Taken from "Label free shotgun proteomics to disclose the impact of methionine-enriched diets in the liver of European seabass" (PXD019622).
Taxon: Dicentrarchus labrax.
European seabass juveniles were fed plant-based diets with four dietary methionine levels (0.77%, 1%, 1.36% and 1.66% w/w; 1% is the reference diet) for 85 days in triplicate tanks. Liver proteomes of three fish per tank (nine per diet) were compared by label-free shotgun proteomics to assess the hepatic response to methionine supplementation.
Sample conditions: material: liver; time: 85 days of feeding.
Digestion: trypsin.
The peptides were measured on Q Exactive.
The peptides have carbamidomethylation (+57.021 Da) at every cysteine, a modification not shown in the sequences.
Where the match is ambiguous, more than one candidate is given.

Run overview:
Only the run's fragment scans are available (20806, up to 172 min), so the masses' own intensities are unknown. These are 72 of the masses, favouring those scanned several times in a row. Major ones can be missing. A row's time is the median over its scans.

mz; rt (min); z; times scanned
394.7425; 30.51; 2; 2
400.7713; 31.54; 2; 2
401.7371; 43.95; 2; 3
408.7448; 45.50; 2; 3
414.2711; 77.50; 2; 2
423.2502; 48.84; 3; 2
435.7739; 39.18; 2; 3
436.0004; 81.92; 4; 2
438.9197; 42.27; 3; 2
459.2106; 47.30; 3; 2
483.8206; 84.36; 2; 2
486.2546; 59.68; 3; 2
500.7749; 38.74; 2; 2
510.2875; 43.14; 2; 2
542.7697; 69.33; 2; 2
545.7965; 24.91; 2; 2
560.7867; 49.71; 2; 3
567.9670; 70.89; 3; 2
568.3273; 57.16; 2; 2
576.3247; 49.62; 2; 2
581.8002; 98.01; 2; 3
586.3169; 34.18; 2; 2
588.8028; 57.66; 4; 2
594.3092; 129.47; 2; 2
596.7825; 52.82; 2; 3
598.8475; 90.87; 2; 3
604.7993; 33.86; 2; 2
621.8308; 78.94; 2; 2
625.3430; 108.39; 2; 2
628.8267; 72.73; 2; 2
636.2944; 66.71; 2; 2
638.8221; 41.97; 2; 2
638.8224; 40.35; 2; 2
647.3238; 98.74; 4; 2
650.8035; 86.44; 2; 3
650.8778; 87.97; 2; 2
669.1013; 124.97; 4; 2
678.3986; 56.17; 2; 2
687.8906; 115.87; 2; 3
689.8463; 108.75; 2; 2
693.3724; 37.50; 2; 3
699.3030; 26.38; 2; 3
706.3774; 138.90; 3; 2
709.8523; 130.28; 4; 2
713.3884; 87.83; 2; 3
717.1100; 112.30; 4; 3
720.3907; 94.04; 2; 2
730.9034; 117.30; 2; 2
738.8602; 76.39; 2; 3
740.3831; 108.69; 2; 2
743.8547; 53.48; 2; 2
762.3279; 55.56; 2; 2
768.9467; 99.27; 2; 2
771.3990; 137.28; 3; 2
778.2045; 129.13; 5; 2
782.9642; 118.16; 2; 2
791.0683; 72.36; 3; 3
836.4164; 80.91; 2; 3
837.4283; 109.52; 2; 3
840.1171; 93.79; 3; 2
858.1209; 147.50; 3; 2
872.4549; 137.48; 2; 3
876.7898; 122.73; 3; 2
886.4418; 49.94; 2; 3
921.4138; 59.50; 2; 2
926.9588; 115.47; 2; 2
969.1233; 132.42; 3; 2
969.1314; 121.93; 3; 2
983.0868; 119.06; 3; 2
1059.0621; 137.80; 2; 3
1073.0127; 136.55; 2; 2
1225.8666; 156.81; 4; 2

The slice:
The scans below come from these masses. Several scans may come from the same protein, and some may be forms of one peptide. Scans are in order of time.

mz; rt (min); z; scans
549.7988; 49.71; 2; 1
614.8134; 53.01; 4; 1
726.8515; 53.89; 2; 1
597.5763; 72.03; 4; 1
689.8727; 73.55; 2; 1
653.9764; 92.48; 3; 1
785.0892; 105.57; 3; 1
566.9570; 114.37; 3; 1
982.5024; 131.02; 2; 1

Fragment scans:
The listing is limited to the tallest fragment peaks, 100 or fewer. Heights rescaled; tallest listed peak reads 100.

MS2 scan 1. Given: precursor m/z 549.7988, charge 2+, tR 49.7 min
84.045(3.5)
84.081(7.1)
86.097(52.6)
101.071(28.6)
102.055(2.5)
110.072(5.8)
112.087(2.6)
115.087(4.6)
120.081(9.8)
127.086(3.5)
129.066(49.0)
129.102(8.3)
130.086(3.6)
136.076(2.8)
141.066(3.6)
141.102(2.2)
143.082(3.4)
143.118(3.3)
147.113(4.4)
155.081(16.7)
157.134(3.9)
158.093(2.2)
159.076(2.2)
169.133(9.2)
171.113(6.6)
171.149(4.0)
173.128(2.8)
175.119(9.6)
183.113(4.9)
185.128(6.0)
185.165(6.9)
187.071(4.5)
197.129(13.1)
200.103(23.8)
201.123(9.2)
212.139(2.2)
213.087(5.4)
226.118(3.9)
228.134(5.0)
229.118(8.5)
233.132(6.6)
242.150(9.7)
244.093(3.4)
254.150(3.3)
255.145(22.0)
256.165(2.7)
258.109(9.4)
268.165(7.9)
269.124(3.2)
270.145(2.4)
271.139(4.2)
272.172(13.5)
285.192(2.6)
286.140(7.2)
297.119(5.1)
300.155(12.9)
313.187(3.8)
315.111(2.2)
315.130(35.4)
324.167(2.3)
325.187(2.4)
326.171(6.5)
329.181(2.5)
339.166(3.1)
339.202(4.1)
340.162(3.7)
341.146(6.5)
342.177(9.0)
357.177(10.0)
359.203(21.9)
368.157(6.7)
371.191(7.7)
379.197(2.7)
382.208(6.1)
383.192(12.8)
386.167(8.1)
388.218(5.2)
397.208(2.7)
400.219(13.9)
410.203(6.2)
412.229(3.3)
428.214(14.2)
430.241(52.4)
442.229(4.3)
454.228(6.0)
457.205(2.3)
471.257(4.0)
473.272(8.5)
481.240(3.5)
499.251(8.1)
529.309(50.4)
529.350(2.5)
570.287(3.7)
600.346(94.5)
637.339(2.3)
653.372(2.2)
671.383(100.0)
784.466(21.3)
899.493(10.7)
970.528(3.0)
Ions assigned: imm(L/I) (86.10); a2 (101.07); imm(R-NH3) (112.09); internal-AA-CO (115.09); b2 (129.07); internal-AS-H2O (141.07); internal-AA (143.08); internal-AV-CO (143.12); internal-LA-CO (157.13); y1-NH3 (158.09); internal-AS (159.08); internal-AV (171.11); y1 (175.12); internal-LA (185.13); internal-AD (187.07); b3 (200.10); internal-DL-CO (201.12); internal-DL (229.12); internal-AAV (242.15); y2-NH3 (255.15); internal-LAA (256.17); internal-AAD (258.11); y2 (272.17); b4-H2O (297.12); internal-ADL (300.16); internal-AAVA (313.19); b4 (315.13); internal-AVAS (329.18); y3-NH3 (342.18); y3 (359.20); internal-AADL (371.19); a5 (400.22); b5-H2O (410.20); y4-H2O (412.23); b5 (428.21); y4 (430.24); a6 (471.26); b6-H2O (481.24); b6 (499.25); y5 (529.31); b7 (570.29); y6 (600.35); y7-H2O (653.37); y7 (671.38); y8 (784.47); y9 (899.49); y10 (970.53)
Plausible peptides:
  GAADLAAVASPR | near certain, 99%
Source protein: Retinol dehydrogenase 1 (rdh1, A0A8C4IL34)

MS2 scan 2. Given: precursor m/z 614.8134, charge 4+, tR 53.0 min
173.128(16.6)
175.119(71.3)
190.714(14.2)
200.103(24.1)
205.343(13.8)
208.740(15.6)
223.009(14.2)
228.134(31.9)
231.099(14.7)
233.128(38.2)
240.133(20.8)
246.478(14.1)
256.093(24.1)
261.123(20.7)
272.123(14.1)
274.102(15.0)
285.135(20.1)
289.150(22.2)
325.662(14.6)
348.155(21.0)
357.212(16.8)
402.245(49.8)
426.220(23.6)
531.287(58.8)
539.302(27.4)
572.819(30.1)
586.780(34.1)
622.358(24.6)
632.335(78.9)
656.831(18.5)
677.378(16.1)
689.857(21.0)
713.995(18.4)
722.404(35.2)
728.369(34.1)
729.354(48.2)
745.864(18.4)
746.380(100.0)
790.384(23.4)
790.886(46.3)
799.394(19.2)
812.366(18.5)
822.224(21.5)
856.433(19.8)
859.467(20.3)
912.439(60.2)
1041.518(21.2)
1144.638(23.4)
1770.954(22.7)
Ions assigned: y1 (175.12); internal-IN (228.13); internal-TE (231.10); b3-H2O (256.09); b3 (274.10); internal-HF (285.14); y3 (402.25); y4 (531.29); y5 (632.34); y18+++ (728.37); y6-NH3 (729.35); y6 (746.38); b14-H2O++ (790.38); b14-NH3++ (790.89); b14++ (799.39); y7 (859.47)
Plausible peptides:
  DGTQKPLYHHFTTAINTENIR | very likely, 90%
Source protein: G protein subunit alpha 13 (GNA13, E6ZHU5)
Looks chimeric with: GDVQAQVGLGQLHLHGGR, 3+, precursor 614.66. Ions: b3 (272.12); y4 (426.22); y5 (539.30); y11 (1144.64)

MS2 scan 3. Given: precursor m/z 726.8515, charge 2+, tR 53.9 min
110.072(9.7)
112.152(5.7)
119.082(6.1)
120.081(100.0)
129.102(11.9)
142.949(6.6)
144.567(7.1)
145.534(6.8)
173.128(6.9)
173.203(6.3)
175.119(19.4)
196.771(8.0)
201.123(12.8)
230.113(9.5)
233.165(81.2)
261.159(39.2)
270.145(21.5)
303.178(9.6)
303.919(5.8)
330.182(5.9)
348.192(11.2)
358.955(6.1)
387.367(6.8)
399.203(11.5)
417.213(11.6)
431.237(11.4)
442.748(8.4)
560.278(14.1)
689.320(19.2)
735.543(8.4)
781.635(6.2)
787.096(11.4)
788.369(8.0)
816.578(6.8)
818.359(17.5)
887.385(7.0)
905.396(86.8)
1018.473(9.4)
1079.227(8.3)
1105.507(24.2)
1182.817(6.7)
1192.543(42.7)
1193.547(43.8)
Ions assigned: imm(F) (120.08); internal-LS-CO (173.13); y1 (175.12); internal-LS (201.12); a2 (233.17); b2 (261.16); y2 (303.18); b3-H2O (330.18); b3 (348.19); b4-H2O (417.21); y3 (431.24); y4 (560.28); y5 (689.32); y6 (818.36); y7-H2O (887.39); y7 (905.40); y8 (1018.47); y9 (1105.51); y10 (1192.54); y10 13C (1193.55)
Plausible peptides:
  FLSSLSEEEQQR | near certain, 99%
Source protein: Upstream binding transcription factor (ubtf, A0A8P4KEN4)

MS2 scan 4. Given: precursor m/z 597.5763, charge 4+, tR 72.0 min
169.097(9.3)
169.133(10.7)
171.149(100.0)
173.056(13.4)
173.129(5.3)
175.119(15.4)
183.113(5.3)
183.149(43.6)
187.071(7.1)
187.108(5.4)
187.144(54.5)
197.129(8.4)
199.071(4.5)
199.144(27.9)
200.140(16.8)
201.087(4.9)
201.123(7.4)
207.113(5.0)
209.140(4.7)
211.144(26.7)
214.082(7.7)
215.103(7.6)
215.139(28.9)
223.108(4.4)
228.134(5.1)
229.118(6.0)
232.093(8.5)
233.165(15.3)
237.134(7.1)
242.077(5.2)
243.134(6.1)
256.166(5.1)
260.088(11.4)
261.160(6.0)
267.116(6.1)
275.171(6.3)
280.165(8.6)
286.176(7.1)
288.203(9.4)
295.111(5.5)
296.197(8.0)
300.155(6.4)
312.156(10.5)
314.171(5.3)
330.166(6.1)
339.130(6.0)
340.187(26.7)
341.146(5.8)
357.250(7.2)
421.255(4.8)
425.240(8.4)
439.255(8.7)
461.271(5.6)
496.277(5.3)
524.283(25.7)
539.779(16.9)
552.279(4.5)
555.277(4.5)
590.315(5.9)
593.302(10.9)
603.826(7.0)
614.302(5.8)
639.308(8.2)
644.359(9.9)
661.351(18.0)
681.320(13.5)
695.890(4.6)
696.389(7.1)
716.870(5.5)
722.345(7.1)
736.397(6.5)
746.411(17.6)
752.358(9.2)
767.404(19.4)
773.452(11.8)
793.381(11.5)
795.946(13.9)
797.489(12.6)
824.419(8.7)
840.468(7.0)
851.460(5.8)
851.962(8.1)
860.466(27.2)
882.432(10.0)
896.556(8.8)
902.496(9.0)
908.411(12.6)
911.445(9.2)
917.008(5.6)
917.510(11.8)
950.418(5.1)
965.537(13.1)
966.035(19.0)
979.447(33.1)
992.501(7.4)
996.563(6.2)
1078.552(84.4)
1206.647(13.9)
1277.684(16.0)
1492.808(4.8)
Ions assigned: a2 (171.15); y1 (175.12); b2 (199.14); internal-DGS-H2O (242.08); internal-DGS (260.09); a3 (286.18); internal-PVD (312.16); b3 (314.17); internal-EVT (330.17); internal-PIE (340.19); internal-PIEV (439.26); y4 (524.28); y9++ (539.78); b6 (555.28); y10++ (603.83); y5 (639.31); y12++ (695.89); y12++ 13C (696.39); y13++ (746.41); y6 (767.40); y14++ (795.95); y15-H2O++ (851.46); y15-H2O++ 13C (851.96); y15++ (860.47); y7 (882.43); y16++ (917.01); y16++ 13C (917.51); y17++ (965.54); y17++ 13C (966.04); y9 (1078.55); y10 (1206.65); y11 (1277.68)
Plausible peptides:
  VVDGSPIEVTLAKPVDKDSYVR | near certain, 99%
Source protein: APOBEC1 complementation factor (a1cf, A0A8P4FYY2)

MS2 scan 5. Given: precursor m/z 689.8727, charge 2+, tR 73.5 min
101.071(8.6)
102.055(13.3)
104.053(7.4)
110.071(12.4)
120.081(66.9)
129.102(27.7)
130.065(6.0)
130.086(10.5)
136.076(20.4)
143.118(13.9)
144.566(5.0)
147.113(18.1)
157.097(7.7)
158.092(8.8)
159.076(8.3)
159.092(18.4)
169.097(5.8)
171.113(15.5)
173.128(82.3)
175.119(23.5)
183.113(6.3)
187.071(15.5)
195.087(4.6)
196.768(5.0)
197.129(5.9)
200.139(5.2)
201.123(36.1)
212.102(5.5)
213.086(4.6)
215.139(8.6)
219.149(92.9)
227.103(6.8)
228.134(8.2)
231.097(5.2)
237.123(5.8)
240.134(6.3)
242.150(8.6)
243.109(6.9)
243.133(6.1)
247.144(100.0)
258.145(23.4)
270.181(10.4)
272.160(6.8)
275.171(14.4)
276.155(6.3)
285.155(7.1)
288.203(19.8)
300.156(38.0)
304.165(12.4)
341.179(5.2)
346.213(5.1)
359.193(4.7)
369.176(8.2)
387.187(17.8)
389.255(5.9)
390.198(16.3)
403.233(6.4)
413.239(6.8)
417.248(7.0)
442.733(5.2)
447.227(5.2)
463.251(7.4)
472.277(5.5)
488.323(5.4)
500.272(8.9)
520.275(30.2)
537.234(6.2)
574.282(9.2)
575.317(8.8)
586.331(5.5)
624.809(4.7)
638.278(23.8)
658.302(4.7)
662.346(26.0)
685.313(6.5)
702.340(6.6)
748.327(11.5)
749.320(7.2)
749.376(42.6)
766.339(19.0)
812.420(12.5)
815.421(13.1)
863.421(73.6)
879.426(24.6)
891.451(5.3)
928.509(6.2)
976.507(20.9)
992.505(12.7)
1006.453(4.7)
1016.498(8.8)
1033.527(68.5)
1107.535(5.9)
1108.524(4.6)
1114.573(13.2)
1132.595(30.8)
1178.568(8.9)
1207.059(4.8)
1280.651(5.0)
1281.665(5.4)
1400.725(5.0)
Ions assigned: imm(E) (102.06); imm(F) (120.08); internal-VG-CO (129.10); internal-GL-CO (143.12); internal-VG (157.10); y1-NH3 (158.09); internal-GT (159.08); internal-GL (171.11); y1 (175.12); internal-LN-CO (200.14); internal-TE-H2O (213.09); internal-EL-CO (215.14); a2 (219.15); internal-LN (228.13); internal-TE (231.10); internal-EL (243.13); b2 (247.14); internal-VGL (270.18); internal-GLN (285.16); y2 (288.20); internal-FVG (304.17); b3 (346.21); b4 (403.23); y3 (417.25); y5 (575.32); y6 (662.35); y7 (749.38); y8 (863.42); y9 (976.51); y10-NH3 (1016.50); y10 (1033.53); y11 (1132.60)
Plausible peptides:
  VFVGLNSSGTELR | near certain, 99%
Source protein: Synaptotagmin (syt1a, A0A8P4KF05)

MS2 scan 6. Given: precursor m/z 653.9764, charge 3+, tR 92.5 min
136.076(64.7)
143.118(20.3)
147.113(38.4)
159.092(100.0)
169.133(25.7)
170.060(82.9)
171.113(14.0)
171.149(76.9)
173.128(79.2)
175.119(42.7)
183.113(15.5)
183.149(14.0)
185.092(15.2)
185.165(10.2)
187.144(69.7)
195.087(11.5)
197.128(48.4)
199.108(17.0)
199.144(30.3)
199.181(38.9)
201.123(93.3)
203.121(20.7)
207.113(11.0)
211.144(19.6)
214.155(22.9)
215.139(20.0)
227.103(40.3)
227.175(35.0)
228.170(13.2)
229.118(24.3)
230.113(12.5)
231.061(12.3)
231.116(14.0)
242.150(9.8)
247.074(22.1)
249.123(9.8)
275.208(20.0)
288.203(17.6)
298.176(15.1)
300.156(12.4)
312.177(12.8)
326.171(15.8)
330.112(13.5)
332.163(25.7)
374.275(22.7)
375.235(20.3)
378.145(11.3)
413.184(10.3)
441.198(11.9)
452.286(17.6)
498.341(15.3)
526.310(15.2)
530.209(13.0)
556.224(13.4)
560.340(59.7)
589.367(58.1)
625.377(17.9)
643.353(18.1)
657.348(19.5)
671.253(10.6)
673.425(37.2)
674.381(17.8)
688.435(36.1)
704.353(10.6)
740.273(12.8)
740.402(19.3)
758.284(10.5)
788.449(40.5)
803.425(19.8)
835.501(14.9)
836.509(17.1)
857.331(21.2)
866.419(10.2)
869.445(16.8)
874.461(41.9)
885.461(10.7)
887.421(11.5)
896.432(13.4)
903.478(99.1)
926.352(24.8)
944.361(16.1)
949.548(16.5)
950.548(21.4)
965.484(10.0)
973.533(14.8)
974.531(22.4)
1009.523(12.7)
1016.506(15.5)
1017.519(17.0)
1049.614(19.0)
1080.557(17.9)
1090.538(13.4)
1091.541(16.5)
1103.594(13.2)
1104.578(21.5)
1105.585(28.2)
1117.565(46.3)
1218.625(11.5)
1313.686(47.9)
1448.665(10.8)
Ions assigned: y1 (147.11); imm(W) (159.09); y2 (275.21); internal-LGE (300.16); internal-PEV (326.17); y3 (374.28); b3 (413.18); internal-PEVD (441.20); internal-PEVDD (556.22); y5 (560.34); internal-PEVDDD (671.25); y6 (673.43); y7 (788.45); b7 (857.33); y8-H2O (885.46); y16++ (887.42); y8 (903.48); b8-H2O (926.35); b8 (944.36); y10 (1103.59); y11 (1218.63); y13 (1448.67)
Plausible peptides:
  WPEVDDDSIDDLGEVKK | near certain, 99%
Source protein: Density-regulated protein (denr, A0A8P4KLF0)
Looks chimeric with: QLNEGHTQVNFVSTLLR, 3+, precursor 652.68. Ions: y1 (175.12); b2 (242.15); y2 (288.20); y5 (589.37); y6 (688.44); y7 (835.50); y8 (949.55)

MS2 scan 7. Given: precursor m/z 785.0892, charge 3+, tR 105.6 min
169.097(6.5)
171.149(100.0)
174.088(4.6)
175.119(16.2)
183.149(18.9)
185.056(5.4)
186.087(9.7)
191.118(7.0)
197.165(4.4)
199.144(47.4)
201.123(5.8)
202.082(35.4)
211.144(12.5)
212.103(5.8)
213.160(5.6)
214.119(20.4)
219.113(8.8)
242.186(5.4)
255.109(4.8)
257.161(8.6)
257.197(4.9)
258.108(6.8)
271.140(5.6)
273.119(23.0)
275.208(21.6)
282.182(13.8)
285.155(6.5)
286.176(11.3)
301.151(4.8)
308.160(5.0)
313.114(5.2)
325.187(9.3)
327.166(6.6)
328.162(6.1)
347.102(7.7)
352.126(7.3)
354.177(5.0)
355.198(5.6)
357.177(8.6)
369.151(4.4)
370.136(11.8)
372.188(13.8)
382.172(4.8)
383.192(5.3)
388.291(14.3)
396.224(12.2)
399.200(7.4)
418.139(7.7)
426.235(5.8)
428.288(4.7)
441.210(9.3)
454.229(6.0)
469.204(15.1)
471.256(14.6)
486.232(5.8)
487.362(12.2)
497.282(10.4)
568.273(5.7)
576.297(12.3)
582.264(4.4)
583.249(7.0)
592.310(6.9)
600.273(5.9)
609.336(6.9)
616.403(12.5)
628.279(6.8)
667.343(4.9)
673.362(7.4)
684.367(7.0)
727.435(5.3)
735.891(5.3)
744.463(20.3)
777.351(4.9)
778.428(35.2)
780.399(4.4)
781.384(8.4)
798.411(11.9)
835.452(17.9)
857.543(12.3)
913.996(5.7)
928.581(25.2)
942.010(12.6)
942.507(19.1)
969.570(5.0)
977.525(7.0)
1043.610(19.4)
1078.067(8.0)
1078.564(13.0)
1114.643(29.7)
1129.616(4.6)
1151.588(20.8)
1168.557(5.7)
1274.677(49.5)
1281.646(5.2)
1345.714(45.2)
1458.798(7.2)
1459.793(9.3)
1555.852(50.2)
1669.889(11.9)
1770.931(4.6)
Ions assigned: a2 (171.15); internal-SN-CO (174.09); internal-PL-CO (183.15); internal-NA (186.09); b2 (199.14); internal-SN (202.08); internal-PL (211.14); internal-NP (212.10); internal-VI (213.16); internal-VN (214.12); internal-IK (242.19); internal-SNA-H2O (255.11); y2-H2O (257.20); internal-QE (258.11); internal-GVN (271.14); internal-SNA (273.12); y2 (275.21); internal-PLA (282.18); internal-AGGV (285.16); b3 (286.18); internal-VSN (301.15); internal-NPL (325.19); internal-GGVN (328.16); internal-CAD (347.10); internal-QEV (357.18); internal-VSNA (372.19); b4-NH3 (383.19); y3 (388.29); internal-NPLA (396.22); internal-ACAD (418.14); b5-NH3 (454.23); b5 (471.26); y4 (487.36); b7-NH3 (568.27); y5 (616.40); internal-PLACAD (628.28); b8-NH3 (667.34); y12++ (673.36); b8 (684.37); y6-NH3 (727.44); y6 (744.46); y14++ (778.43); b9-H2O (780.40); b9-NH3 (781.38); b9 (798.41); y15++ (835.45); y7 (857.54); y8 (928.58); y18++ (942.01); y18++ 13C (942.51); y19++ (977.53); y9 (1043.61); y21++ (1078.07); y21++ 13C (1078.56); y10 (1114.64); y11 (1274.68); y12 (1345.71); y13 (1458.80); y13 13C (1459.79); y14 (1555.85); y15 (1669.89)
Plausible peptides:
  VVSNAGGVNPLACADAIQEVIKK | near certain, 99%
Source protein: Uncharacterized protein (lratb.1, A0A8P4G4U9)

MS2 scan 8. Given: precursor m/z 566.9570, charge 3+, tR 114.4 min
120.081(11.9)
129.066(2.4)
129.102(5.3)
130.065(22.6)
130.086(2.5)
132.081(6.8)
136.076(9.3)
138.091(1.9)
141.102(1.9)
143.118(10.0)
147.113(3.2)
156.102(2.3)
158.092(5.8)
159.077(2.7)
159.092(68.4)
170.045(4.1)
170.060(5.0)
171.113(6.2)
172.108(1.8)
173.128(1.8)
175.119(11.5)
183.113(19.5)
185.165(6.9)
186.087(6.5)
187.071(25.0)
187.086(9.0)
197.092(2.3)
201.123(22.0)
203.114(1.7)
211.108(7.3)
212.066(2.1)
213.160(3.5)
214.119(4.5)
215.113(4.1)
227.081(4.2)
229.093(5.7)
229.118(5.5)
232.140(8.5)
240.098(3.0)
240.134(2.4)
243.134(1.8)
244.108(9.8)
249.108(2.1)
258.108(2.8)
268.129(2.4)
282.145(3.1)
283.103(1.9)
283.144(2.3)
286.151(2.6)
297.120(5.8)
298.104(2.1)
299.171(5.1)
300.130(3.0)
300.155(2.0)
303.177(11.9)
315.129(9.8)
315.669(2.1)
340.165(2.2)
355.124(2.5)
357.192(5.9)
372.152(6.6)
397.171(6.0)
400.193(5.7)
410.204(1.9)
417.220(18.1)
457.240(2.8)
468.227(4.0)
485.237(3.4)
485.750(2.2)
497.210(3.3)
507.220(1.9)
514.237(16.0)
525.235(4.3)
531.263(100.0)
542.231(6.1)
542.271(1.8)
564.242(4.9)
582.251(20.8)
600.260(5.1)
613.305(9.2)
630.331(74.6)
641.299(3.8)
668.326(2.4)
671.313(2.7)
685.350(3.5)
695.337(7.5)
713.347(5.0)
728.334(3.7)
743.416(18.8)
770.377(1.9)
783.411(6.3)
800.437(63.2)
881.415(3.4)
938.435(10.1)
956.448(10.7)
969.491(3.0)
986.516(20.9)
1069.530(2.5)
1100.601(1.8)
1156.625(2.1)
Ions assigned: internal-AG (129.07); internal-GL-CO (143.12); y1-NH3 (158.09); internal-GE-CO (159.08); imm(W) (159.09); internal-GL (171.11); y1 (175.12); internal-LV-CO (185.17); internal-QG (186.09); internal-GE (187.07); a2 (201.12); b2-H2O (211.11); internal-LV (213.16); internal-VN (214.12); y2-NH3 (215.11); internal-NN (229.09); b2 (229.12); y2 (232.14); internal-EQ-H2O (240.10); internal-WG (244.11); internal-EQ (258.11); b3-H2O (268.13); y3-NH3 (286.15); internal-GEQ-H2O (297.12); internal-QGL (299.17); internal-NNA (300.13); y3 (303.18); internal-GEQ (315.13); y6++ (315.67); internal-GLW (357.19); internal-GEQG (372.15); b4-H2O (397.17); y4-NH3 (400.19); y4 (417.22); y5-NH3 (514.24); b5-H2O (525.24); y5 (531.26); b6-H2O (582.25); b6 (600.26); y6-NH3 (613.31); y6 (630.33); a7 (685.35); b7-H2O (695.34); b7 (713.35); y7 (743.42); y8-NH3 (783.41); y8 (800.44); b8-H2O (881.42); b9-H2O (938.44); b9 (956.45); y9-NH3 (969.49); y9 (986.52); b10 (1069.53); y11 (1156.63)
Plausible peptides:
  EVGEQGLWGLVNNAGR | near certain, 99%
Source protein: Retinol dehydrogenase 1 (rdh1, A0A8C4IL34)

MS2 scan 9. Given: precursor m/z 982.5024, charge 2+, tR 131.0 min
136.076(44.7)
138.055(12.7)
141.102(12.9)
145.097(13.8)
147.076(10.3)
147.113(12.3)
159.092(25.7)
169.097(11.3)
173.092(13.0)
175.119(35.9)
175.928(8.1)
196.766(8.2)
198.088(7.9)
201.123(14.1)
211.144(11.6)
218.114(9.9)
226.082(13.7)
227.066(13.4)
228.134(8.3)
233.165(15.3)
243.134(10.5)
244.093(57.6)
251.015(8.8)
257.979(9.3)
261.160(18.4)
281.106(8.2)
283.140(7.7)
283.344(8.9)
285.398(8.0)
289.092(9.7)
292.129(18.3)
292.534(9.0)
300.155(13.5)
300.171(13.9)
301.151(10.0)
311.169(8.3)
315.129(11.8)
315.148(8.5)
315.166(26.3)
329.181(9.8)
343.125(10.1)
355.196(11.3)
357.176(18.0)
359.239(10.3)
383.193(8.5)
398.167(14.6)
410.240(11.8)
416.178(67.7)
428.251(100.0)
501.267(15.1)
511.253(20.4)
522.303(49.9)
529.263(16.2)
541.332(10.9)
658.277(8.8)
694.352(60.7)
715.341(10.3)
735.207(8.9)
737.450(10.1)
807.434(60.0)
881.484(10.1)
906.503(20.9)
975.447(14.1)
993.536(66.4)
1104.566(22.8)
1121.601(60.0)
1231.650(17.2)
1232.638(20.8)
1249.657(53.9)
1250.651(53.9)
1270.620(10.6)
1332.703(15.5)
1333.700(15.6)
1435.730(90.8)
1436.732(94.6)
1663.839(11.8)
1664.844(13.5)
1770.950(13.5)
Ions assigned: imm(Y) (136.08); a2 (145.10); imm(W) (159.09); b2 (173.09); y1 (175.12); internal-QD (244.09); b3-H2O (283.14); internal-IW (300.17); b3 (301.15); internal-AQD (315.13); internal-WQ (315.15); internal-QSV (315.17); internal-QDI (357.18); y3 (359.24); b4-H2O (398.17); b4 (416.18); internal-QSVI (428.25); a5 (501.27); b5-H2O (511.25); y4 (522.30); b5 (529.26); y6 (694.35); b6 (715.34); y7 (807.43); y8 (906.50); y9 (993.54); y10-NH3 (1104.57); y10 (1121.60); y11-H2O (1231.65); y11-NH3 (1232.64); y11 (1249.66); y11 13C (1250.65); y12 (1435.73); y12 13C (1436.73); y14 (1663.84); y14 13C (1664.84)
Plausible peptides:
  TAQDIWQQSVIGDYLAR | very likely, 90%
Source protein: Upstream binding transcription factor (ubtf, A0A8P4KEN4)

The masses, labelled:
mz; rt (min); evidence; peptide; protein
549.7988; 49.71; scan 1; GAADLAAVASPR; rdh1
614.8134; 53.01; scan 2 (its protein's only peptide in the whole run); DGTQKPLYHHFTTAINTENIR; GNA13 (rests on one peptide)
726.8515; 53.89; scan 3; FLSSLSEEEQQR; ubtf
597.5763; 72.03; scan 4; VVDGSPIEVTLAKPVDKDSYVR; a1cf
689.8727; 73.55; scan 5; VFVGLNSSGTELR; syt1a
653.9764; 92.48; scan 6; WPEVDDDSIDDLGEVKK; denr
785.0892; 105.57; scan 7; VVSNAGGVNPLACADAIQEVIKK; lratb.1
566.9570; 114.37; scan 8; EVGEQGLWGLVNNAGR; rdh1
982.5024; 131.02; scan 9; TAQDIWQQSVIGDYLAR; ubtf

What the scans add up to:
- Scans 1 and 8: 2 peptides of Retinol dehydrogenase 1 (rdh1, A0A8C4IL34). These scans cover residues 115-126 and 150-165 of its 363 residues.
- Scans 3 and 9: 2 peptides of Upstream binding transcription factor (ubtf, A0A8P4KEN4). These scans cover residues 368-379 and 490-506 of its 748 residues.